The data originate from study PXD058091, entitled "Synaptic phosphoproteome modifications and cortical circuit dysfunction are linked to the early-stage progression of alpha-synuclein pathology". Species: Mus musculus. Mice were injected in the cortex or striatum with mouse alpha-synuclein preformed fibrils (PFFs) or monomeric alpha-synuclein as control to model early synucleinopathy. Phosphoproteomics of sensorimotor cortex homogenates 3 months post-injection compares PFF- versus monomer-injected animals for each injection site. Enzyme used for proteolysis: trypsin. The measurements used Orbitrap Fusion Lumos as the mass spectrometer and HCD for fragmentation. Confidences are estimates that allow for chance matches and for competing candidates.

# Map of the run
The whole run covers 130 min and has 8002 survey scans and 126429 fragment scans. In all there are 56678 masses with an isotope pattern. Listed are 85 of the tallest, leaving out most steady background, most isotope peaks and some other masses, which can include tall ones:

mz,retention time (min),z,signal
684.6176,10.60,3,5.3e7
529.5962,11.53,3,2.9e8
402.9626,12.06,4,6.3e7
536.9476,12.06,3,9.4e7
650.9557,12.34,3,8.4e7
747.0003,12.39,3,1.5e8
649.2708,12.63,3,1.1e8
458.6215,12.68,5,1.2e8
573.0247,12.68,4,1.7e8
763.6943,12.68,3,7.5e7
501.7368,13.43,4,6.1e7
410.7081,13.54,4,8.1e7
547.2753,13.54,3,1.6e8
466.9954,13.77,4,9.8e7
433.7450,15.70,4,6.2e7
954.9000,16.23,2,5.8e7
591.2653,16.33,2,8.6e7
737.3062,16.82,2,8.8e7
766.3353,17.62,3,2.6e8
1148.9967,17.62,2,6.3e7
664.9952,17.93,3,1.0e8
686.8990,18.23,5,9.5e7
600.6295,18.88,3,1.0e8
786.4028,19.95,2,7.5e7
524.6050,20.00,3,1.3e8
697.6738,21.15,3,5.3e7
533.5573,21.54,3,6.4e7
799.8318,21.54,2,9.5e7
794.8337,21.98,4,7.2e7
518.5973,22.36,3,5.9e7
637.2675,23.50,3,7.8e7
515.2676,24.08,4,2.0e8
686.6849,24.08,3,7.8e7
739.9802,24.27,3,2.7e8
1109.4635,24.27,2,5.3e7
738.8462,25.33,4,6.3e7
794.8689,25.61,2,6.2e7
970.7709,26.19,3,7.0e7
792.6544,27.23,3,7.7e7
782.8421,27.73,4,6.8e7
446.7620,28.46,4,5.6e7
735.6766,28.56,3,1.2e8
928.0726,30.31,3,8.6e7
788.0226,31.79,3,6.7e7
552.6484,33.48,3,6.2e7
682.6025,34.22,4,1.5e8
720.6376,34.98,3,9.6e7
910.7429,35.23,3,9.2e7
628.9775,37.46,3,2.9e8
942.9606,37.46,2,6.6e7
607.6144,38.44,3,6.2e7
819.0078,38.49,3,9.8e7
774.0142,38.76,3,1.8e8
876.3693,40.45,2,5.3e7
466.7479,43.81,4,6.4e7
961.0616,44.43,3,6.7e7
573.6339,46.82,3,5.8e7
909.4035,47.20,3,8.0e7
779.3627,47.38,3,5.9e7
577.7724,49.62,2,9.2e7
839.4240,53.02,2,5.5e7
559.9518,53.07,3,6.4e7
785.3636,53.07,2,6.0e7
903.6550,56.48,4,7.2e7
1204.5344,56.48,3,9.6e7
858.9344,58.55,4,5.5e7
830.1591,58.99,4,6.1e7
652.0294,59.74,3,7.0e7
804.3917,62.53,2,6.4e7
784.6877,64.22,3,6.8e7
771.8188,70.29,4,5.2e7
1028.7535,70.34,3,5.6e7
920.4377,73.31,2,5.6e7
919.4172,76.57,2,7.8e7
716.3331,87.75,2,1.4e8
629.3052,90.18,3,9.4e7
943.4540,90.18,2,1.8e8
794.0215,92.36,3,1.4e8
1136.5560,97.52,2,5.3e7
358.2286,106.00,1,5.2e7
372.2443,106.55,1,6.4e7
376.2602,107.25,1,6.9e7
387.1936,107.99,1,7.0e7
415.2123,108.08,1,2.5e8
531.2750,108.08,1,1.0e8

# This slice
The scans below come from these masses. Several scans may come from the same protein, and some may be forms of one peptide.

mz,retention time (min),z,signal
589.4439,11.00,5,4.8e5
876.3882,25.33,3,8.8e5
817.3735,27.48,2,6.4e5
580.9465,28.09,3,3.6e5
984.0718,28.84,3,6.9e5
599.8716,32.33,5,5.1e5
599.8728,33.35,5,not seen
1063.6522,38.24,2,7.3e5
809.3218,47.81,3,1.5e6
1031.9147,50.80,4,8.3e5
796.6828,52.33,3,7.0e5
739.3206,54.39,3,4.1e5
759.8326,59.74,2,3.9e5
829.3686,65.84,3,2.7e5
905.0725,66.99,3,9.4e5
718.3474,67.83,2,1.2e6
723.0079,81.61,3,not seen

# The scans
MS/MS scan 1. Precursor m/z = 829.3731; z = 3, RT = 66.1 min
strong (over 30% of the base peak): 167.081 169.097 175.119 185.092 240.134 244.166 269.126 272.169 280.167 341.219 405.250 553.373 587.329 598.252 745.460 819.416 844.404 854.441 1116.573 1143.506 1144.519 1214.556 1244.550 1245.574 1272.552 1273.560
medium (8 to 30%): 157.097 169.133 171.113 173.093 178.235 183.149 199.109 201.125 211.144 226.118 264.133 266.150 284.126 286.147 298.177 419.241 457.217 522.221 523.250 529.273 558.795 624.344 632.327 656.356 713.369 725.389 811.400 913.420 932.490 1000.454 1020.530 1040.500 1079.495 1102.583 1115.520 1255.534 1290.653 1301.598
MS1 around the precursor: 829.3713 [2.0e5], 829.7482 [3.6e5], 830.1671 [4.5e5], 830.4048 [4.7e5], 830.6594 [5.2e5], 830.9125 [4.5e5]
Identified fragments:
- 819.416: y7-H3PO4
- 1116.573: y10-H3PO4
- 587.329: y5
- 1273.560: b10 isotope
- 272.169: y2
- 1272.552: b10
- 854.441: b7
- 175.119: y1
- 1244.550: a10
- 269.126: b2-NH3
- 1143.506: b9
- 1214.556: y10
- 280.167: int. PSI-H2O
- 298.177: int. PSI
- 725.389: b6
- 558.795: y10-H3PO4++
- 624.344: b5
- 656.356: y6-H3PO4
- 286.147: b2
- 932.490: y8-H3PO4
- 419.241: y3
- 1255.534: b10-NH3
Candidates:
#1 ERPQLTEC(cam)EEPSIYS(ph)PAFPR: 99%

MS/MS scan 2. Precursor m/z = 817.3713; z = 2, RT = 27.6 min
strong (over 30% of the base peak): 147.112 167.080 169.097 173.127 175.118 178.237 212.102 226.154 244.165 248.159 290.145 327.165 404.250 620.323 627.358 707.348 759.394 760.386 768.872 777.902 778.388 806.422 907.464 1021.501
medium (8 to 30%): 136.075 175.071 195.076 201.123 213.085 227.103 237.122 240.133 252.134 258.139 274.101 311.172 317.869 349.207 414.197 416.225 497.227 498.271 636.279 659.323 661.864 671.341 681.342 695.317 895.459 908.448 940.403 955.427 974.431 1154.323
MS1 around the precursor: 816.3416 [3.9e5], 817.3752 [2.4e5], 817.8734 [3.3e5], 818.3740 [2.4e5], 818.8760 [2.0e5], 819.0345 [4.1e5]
Identified fragments:
- 707.348: y7
- 248.159: y2
- 173.127: a2
- 147.112: y1
- 404.250: y4
- 620.323: y6
- 907.464: y9
- 327.165: b4-H3PO4
- 1021.501: y10
- 806.422: y8
- 201.123: b2
- 414.197: b5-H3PO4
- 274.101: int. SEG
Candidates:
#1 SLS(ph)GSTNTVSSEGVTK: 55%
#2 SLSGS(ph)TNTVSSEGVTK: 30%
#3 S(ph)LSGSTNTVSSEGVTK: 10%
The fragments leave the site open.

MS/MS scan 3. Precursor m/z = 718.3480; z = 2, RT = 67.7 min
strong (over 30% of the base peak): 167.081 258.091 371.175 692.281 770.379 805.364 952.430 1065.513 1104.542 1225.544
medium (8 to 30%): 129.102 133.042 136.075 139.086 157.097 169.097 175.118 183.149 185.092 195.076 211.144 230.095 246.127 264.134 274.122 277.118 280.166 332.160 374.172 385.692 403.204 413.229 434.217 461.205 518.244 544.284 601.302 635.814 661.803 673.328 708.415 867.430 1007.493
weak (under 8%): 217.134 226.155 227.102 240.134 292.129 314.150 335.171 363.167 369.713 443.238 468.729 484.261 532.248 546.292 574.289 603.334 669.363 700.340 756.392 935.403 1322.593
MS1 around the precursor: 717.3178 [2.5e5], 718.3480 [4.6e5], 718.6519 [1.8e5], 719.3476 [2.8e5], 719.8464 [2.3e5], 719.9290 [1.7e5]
Identified fragments:
- 952.430: y7
- 1065.513: y8
- 1225.544: y9
- 692.281: y5
- 371.175: b3
- 805.364: y6
- 258.091: int. PC(cam)
- 661.803: y10++
- 175.118: y1
- 246.127: int. C(cam)I-CO
- 183.149: a2
- 211.144: b2
- 230.095: int. PC(cam)-CO
- 133.042: immonium C(cam)
- 274.122: int. C(cam)I
- 518.244: int. PC(cam)IF
- 403.204: y3
- 1322.593: y10
- 484.261: b4
- 532.248: y4
- 935.403: y7-NH3
Candidates:
#1 LPC(cam)IFIC(cam)ENNR: 99%

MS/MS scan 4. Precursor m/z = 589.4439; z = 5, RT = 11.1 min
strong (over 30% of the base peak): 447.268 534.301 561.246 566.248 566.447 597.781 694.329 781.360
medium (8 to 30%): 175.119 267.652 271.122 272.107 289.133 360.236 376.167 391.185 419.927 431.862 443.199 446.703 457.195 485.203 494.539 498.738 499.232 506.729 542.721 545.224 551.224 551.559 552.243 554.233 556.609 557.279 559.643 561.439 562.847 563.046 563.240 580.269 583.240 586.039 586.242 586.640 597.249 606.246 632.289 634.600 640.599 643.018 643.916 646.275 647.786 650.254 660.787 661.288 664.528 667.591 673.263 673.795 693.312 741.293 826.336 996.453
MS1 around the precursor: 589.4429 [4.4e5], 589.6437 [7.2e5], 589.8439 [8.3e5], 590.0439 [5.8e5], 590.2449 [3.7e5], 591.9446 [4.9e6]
Identified fragments:
- 534.301: y5
- 781.360: y7
- 694.329: y6
- 597.781: y11++
- 447.268: y4
- 175.119: y1
- 586.039: parent-NH3^5
- 586.242: parent-NH3^5 isotope
- 632.289: y12-H2O++
- 289.133: b2
- 360.236: y3
- 457.195: b8++
- 271.122: b2-H2O
- 272.107: b2-NH3
- 826.336: b15-H3PO4++
- 376.167: b3
- 996.453: y9
- 606.246: y16+++
- 391.185: y7++
- 446.703: y8-NH3++
- 506.729: b9++
- 494.539: b13+++
- 267.652: y5++
- 741.293: b13++
Candidates:
#1 C(cam)KSPTSDHVN(deam)GHC(cam)T(ph)SPTSQSC(cam)SSGKR: 45%
#2 C(cam)KSPTSDHVNGHC(cam)TS(ph)PTSQSC(cam)SSGKR with an M+1 precursor: 40%

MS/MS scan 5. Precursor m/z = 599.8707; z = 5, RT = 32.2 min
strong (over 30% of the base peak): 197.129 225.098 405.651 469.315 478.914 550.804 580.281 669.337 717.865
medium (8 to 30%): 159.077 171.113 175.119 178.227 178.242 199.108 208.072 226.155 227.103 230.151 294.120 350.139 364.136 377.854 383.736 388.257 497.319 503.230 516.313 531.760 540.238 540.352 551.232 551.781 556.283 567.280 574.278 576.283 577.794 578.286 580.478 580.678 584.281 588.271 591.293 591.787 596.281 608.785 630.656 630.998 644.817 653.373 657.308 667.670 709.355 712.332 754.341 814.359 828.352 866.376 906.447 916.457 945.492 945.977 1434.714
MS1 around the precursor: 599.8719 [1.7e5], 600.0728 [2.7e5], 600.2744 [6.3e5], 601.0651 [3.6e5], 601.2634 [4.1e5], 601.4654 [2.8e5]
Identified fragments:
- 717.865: y12++
- 478.914: y12+++
- 669.337: y11++
- 225.098: b2
- 405.651: b7-H3PO4++
- 580.281: parent-H3PO4^5
- 580.678: parent-H3PO4^5 2nd isotope
- 630.656: y16+++
- 580.478: parent-H3PO4^5 isotope
- 653.373: y5
- 383.736: y6++
- 294.120: b3-H3PO4
- 945.492: y16++
- 388.257: y3
- 516.313: y4
- 709.355: y12-NH3++
- 364.136: b6++
- 1434.714: y12
Candidates:
#1 SHS(ph)PTHT(ph)PTPETKPPTEDELHQQIK: 70%
#2 SHS(ph)PTHTPT(ph)PETKPPTEDELHQQIK: 10%
#3 SHS(ph)PT(ph)HTPTPETKPPTEDELHQQIK: 10%
The fragments leave the site open.

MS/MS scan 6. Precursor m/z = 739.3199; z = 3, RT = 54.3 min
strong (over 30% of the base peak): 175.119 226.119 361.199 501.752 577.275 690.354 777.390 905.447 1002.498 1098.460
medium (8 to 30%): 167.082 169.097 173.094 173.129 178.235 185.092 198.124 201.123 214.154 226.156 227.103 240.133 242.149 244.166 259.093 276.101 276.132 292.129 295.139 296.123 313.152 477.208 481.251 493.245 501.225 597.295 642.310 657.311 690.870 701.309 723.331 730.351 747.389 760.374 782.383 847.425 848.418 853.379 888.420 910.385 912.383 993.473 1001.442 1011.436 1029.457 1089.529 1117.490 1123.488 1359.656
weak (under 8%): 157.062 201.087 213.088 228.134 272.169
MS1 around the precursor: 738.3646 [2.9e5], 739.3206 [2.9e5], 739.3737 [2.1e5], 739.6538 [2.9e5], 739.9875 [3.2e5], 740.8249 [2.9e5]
Identified fragments:
- 777.390: y6
- 1002.498: y8
- 577.275: y4
- 361.199: y2
- 905.447: y7
- 226.119: int. PQ
- 501.752: y8++
- 175.119: y1
- 690.354: y5
- 1089.529: y9
- 888.420: y7-NH3
- 313.152: int. SPQ
- 185.092: int. SP
- 167.082: int. SP-H2O
- 295.139: int. SPQ-H2O
- 198.124: int. PQ-CO
- 493.245: y8-NH3++
- 1359.656: y13
- 201.123: int. SL
- 173.129: int. SL-CO
- 642.310: int. PQSLSE
- 157.062: b2-H3PO4
Candidates:
#1 SS(ph)YSSQHGGGVSPQSLSEWR: 35%
#2 SSYS(ph)SQHGGGVSPQSLSEWR: 25%
#3 S(ph)SYSSQHGGGVSPQSLSEWR: 25%
#4 SSYSS(ph)QHGGGVSPQSLSEWR: 20%
The fragments leave the site open.

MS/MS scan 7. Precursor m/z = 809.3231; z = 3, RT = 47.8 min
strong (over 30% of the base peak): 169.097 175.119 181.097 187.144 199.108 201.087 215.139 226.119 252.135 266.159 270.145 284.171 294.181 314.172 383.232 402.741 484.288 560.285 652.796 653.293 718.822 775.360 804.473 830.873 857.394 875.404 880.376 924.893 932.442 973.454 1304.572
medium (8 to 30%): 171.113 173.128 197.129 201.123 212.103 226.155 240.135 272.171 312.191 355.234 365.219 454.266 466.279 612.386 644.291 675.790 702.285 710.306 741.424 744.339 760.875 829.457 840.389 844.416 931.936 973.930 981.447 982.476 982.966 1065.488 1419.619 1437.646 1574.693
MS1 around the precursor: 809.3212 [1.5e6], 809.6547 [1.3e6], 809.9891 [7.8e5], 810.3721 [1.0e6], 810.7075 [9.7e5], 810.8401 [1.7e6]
Identified fragments:
- 270.145: b3
- 169.097: b2
- 484.288: y4
- 252.135: b3-H2O
- 383.232: b4
- 284.171: y2
- 294.181: int. PTL-H2O
- 266.159: y2-H2O
- 314.172: int. LAE
- 312.191: int. PTL
- 982.476: y8-NH3
- 355.234: a4
- 741.424: y6
- 365.219: b4-H2O
- 454.266: b5
- 612.386: y5
- 466.279: y4-H2O
- 675.790: y11-H3PO4++
Candidates:
#1 APTLAELDS(ph)S(ph)DS(ph)EEEKSLHK: 85%

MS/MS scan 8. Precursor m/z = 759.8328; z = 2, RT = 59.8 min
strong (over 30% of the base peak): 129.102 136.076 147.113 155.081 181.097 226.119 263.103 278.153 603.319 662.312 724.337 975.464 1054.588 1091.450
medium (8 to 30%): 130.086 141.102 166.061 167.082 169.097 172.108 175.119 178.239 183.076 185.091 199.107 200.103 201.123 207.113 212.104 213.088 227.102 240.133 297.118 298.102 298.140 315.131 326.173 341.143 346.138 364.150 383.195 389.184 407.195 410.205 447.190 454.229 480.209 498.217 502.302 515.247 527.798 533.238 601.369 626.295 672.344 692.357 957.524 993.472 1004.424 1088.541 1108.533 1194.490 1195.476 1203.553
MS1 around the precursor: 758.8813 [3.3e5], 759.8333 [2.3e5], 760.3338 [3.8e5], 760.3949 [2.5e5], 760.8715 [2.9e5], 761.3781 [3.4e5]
Identified fragments:
- 129.102: y1-H2O
- 603.319: y5
- 147.113: y1
- 1091.450: y9
- 662.312: b6
- 278.153: y2
- 315.131: b3
- 297.118: b3-H2O
- 130.086: y1-NH3
- 172.108: a2
- 200.103: b2
- 326.173: int. PVE
- 298.102: b3-NH3
- 498.217: b5-NH3
- 389.184: y3-H2O
- 1004.424: y8
- 672.344: y6-H3PO4
- 183.076: b2-NH3
- 407.195: y3
- 410.205: b4-H2O
- 515.247: b5
- 993.472: y9-H3PO4
Candidates:
#1 QADLSFSS(ph)PVEMK: 95%
Likely also present: FDTTPNELVQLNK (2+, m/z 759.89): b2 263.103, b3 364.150, y4 502.302, y5 601.369, y9 1054.588

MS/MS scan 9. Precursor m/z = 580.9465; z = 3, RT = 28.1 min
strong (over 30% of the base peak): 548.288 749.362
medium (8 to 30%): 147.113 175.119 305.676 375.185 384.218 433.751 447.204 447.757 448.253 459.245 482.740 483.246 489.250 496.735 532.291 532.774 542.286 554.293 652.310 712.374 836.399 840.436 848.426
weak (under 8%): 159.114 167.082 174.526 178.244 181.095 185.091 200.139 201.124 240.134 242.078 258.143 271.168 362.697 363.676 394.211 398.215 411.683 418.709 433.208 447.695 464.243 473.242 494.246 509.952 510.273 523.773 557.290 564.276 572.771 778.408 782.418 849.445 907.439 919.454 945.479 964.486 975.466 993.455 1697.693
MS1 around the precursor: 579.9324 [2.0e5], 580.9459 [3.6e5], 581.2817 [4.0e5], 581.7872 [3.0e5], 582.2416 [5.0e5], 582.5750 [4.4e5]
Identified fragments:
- 548.288: parent-H3PO4+++
- 749.362: y7
- 175.119: y1
- 375.185: y7++
- 447.204: b8++
- 305.676: b5-H3PO4++
- 652.310: y6
- 848.426: y8
- 496.735: b9++
- 447.757: b9-H3PO4++
- 362.697: b7-H3PO4++
- 919.454: y9
- 494.246: y4
- 185.091: int. PS
- 398.215: b8-H3PO4++
- 411.683: b7++
- 167.082: int. PS-H2O
- 271.168: b4++
Candidates:
#1 DRRLS(ph)GGAVPSASMTR: 99%

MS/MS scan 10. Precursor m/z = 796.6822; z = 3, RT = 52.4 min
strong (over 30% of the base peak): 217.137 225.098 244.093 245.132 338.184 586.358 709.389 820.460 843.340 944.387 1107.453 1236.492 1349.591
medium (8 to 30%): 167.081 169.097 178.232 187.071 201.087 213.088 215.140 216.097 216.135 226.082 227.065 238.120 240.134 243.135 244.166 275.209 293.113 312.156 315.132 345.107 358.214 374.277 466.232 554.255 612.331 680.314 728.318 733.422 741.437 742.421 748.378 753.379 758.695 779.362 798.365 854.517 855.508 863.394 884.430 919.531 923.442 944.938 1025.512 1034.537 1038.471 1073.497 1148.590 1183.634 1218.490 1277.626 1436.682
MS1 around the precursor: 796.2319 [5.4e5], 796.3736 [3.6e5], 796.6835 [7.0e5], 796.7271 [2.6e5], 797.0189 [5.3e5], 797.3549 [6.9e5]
Identified fragments:
- 244.093: b2
- 586.358: y5
- 820.460: y7
- 227.065: b2-NH3
- 358.214: y6-H2O++
- 1034.537: y9
- 1148.590: y10
- 374.277: y3
- 275.209: y2
- 226.082: b2-H2O
- 919.531: y8
- 315.132: b3
- 733.422: y6
- 798.365: y14++
- 216.097: a2
- 1277.626: y11
- 312.156: int. PDV
Candidates:
#1 DQAGEYEC(cam)SAENDVSFPDVKK: 99%
Likely also present: MLLEYTDSSYDEK (2+, m/z 797.35): b2 245.132, y7 843.340, y8 944.387, y9 1107.453, y10 1236.492

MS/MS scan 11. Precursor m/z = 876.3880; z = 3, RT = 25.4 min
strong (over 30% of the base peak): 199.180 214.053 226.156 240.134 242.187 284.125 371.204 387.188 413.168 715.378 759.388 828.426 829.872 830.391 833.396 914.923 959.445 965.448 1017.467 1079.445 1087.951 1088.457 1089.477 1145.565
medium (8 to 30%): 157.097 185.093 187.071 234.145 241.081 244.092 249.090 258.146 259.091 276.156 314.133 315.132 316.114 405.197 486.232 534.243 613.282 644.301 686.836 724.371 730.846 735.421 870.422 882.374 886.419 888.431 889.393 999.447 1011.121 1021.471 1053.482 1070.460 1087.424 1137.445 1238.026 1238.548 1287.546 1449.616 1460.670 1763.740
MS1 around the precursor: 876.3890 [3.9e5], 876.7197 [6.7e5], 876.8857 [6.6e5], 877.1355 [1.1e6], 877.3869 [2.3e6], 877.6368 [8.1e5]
Identified fragments:
- 1088.457: y19-H3PO4++ isotope
- 1087.951: y19-H3PO4++
- 199.180: a2
- 959.445: y8
- 371.204: y3
- 715.378: y6
- 486.232: y4
- 234.145: y2
- 1449.616: y12-H3PO4
Candidates:
#1 LLKPGEEPSEYT(ph)DEEDTKDHSK: 55%
#2 LLKPGEEPS(ph)EYTDEEDTKDHSK: 30%
The fragments leave the site open.

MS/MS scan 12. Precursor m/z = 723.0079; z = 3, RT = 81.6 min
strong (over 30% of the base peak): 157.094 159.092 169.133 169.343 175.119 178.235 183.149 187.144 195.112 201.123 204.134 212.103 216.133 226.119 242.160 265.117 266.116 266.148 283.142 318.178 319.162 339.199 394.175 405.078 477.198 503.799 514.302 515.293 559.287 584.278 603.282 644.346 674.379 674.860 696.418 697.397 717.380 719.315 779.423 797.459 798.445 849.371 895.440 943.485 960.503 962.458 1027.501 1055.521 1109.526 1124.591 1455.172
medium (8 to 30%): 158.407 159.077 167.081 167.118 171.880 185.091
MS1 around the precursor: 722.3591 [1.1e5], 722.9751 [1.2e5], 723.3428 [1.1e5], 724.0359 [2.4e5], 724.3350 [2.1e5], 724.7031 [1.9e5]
Identified fragments:
- 849.371: b7
- 962.458: b8
- 226.119: b2-H2O
- 960.503: y9-H3PO4
- 514.302: y5
- 318.178: y3
- 895.440: y8
- 696.418: y7-H3PO4
- 1109.526: b9
- 797.459: y8-H3PO4
- 603.282: y10++
- 204.134: y2
- 216.133: a2
Candidates:
#1 DKPTYDEIFYTLS(ph)PVNGK: 90%

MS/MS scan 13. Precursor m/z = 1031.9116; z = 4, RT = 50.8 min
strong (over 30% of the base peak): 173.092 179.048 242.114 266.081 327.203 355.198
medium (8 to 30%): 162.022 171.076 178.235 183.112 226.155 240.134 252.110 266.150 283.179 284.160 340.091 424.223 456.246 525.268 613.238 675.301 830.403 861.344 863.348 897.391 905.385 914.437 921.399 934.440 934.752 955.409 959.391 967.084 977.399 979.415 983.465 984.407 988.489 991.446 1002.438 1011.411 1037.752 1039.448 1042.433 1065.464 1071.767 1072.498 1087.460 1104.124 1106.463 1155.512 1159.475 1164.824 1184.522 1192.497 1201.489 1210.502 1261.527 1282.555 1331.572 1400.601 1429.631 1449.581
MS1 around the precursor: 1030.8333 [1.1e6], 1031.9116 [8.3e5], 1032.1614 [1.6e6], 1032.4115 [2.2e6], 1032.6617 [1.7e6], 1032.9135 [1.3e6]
Identified fragments:
- 266.081: y2
- 179.048: y1
- 242.114: b3-H3PO4
- 355.198: b4-H3PO4
- 173.092: b2
- 863.348: y7
- 456.246: b5-H3PO4
- 1449.581: y13
- 340.091: b3
- 1400.601: b14
- 252.110: int. NH
- 1261.527: y11
Candidates:
#1 TAS(ph)LTSASSVDGSRPQPC(cam)AHS(ph)DSSEGMGQVNHTMEVSC(cam): 15%
#2 TAS(ph)LTSASSVDGSRPQPC(cam)AHSDS(ph)SEGMGQVNHTMEVSC(cam): 15%
#3 TAS(ph)LTSAS(ph)SVDGSRPQPC(cam)AHSDSSEGMGQVNHTMEVSC(cam): 10%
#4 TAS(ph)LTSASS(ph)VDGSRPQPC(cam)AHSDSSEGMGQVNHTMEVSC(cam): 10%
The fragments leave the site open.

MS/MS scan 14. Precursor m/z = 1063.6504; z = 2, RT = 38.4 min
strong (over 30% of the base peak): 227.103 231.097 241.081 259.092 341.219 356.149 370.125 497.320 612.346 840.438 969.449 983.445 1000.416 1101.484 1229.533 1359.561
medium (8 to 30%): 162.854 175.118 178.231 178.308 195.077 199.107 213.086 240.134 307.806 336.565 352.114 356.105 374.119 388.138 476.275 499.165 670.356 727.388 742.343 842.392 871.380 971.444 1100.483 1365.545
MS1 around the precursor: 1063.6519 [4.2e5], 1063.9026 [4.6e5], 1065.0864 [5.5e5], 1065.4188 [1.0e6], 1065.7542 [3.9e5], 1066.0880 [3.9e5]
Identified fragments:
- 497.320: b4
- 341.219: b3
- 175.118: y1
Candidates:
#1 LVQRLGLTFLKPKVATWR: 60%

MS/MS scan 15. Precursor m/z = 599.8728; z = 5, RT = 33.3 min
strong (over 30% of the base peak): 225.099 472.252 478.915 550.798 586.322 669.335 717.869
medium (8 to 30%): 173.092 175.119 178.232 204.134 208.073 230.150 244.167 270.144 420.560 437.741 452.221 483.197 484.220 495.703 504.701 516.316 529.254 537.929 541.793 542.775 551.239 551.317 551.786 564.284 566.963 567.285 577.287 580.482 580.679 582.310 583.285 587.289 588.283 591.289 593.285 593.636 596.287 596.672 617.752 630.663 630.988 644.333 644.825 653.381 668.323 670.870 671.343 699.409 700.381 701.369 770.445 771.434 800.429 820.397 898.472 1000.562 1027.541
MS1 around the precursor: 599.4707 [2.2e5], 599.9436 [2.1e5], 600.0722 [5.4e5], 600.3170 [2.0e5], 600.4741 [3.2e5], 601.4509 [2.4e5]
Identified fragments:
- 717.869: y12++
- 478.915: y12+++
- 669.335: y11++
- 225.099: b2
- 630.663: y16+++
- 504.701: b9-H3PO4++
- 653.381: y5
- 617.752: b11-H3PO4++
- 516.316: y4
Candidates:
#1 SHS(ph)PTHT(ph)PTPETKPPTEDELHQQIK: 35%
#2 SHS(ph)PTHTPT(ph)PETKPPTEDELHQQIK: 20%
#3 SHSPTHT(ph)PT(ph)PETKPPTEDELHQQIK: 15%
#4 SHS(ph)PT(ph)HTPTPETKPPTEDELHQQIK: 5%
The fragments leave the site open.

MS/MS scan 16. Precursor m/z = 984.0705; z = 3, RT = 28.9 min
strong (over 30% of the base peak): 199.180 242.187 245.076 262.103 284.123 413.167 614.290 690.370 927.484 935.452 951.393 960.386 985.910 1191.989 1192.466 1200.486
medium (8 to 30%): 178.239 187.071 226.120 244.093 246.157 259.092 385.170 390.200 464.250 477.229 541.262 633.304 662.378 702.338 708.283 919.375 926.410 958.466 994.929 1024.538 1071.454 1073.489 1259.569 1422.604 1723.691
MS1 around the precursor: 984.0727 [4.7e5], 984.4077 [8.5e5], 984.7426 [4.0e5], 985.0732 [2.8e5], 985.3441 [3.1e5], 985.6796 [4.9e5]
Identified fragments:
- 413.167: int. PGEE
- 614.290: y5
- 199.180: a2
- 245.076: y2-NH3
- 262.103: y2
- 284.123: int. PGE
- 390.200: y3
- 244.093: y2-H2O
- 477.229: y4
- 958.466: y8
- 1073.489: y9
Candidates:
#1 LLKPGEEPS(ph)EY(ph)TDEEDTKDHSKQD: 40%
#2 LLKPGEEPS(ph)EYT(ph)DEEDTKDHSKQD: 35%
#3 LLKPGEEPSEY(ph)T(ph)DEEDTKDHSKQD: 15%
The fragments leave the site open.

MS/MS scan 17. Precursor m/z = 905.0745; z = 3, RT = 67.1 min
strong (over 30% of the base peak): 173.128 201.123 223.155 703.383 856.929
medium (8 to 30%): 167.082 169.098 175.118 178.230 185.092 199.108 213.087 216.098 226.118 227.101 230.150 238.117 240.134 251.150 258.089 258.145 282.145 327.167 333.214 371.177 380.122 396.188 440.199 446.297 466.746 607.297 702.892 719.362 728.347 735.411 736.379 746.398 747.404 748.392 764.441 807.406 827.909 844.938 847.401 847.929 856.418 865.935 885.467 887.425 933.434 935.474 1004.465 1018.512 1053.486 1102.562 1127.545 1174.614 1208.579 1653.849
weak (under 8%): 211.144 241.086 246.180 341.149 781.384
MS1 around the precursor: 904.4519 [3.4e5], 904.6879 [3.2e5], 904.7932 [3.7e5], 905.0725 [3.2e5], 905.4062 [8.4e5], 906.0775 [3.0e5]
Identified fragments:
- 173.128: a2
- 703.383: y6
- 201.123: b2
- 240.134: int. GVT-H2O
- 1018.512: y9
- 844.938: y16-H3PO4++
- 333.214: y3
- 371.177: int. IPC(cam)
- 258.145: int. GVT
- 327.167: b4-H3PO4
- 446.297: y4
- 246.180: y2
Candidates:
#1 SLS(ph)GSTNTVSS(ph)EGVTKDSIPC(cam)LSVK: 10%
#2 SLS(ph)GSTNTVS(ph)SEGVTKDSIPC(cam)LSVK: 10%
#3 SLSGS(ph)TNTVSS(ph)EGVTKDSIPC(cam)LSVK: 5%
#4 SLSGS(ph)TNTVS(ph)SEGVTKDSIPC(cam)LSVK: 5%
The fragments leave the site open.

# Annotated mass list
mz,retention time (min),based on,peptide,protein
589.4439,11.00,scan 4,C(cam)KSPTSDHVN(deam)GHC(cam)T(ph)SPTSQSC(cam)SSGKR (modification uncertain),Stxbp5l
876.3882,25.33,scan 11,LLKPGEEPSEYT(ph)DEEDTKDHSK (site uncertain),Pgrmc2
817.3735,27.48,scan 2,SLS(ph)GSTNTVSSEGVTK (site uncertain),Stxbp5l
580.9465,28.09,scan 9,DRRLS(ph)GGAVPSASMTR,Ndrg4
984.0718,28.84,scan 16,LLKPGEEPS(ph)EY(ph)TDEEDTKDHSKQD (site uncertain),Pgrmc2
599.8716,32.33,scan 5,SHS(ph)PTHT(ph)PTPETKPPTEDELHQQIK (site uncertain),Rgs7
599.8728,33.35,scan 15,SHS(ph)PTHT(ph)PTPETKPPTEDELHQQIK (only a guess),"Rgs7, if the peptide is right"
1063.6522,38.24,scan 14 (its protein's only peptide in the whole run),LVQRLGLTFLKPKVATWR (uncertain),"Tbcd, if the peptide is right (rests on one peptide)"
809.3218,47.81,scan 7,APTLAELDS(ph)S(ph)DS(ph)EEEKSLHK,Spire1
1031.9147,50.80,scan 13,TAS(ph)LTSASSVDGSRPQPC(cam)AHS(ph)DSSEGMGQVNHTMEVSC(cam) (only a guess),"Ndrg4, if the peptide is right"
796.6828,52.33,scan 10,DQAGEYEC(cam)SAENDVSFPDVKK,Negr1
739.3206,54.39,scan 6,SS(ph)YSSQHGGGVSPQSLSEWR (site uncertain),Pitpnm1
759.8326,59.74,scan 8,QADLSFSS(ph)PVEMK,Hnrnpc
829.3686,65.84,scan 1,ERPQLTEC(cam)EEPSIYS(ph)PAFPR,Pitpnm1
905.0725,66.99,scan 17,SLS(ph)GSTNTVSS(ph)EGVTKDSIPC(cam)LSVK (only a guess),"Stxbp5l, if the peptide is right"
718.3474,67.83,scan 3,LPC(cam)IFIC(cam)ENNR,Pdha1
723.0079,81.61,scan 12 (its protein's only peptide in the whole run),DKPTYDEIFYTLS(ph)PVNGK,Ehd1 (rests on one peptide)

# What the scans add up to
- Scans 1 and 6: 2 peptides of Membrane-associated phosphatidylinositol transfer protein 1 (Pitpnm1, O35954). These scans cover residues 315-334 and 881-900 of its 1243 residues.
- Scans 2 and 4: 2 peptides of Syntaxin-binding protein 5-like (Stxbp5l, Q5DQR4). These scans cover residues 588-603 and 743-768 of its 1185 residues. Scan 17 may belong here too.
- Scans 11 and 16: 2 peptides of Membrane-associated progesterone receptor component 2 (Pgrmc2, Q80UU9). These scans cover residues 194-217 of its 217 residues.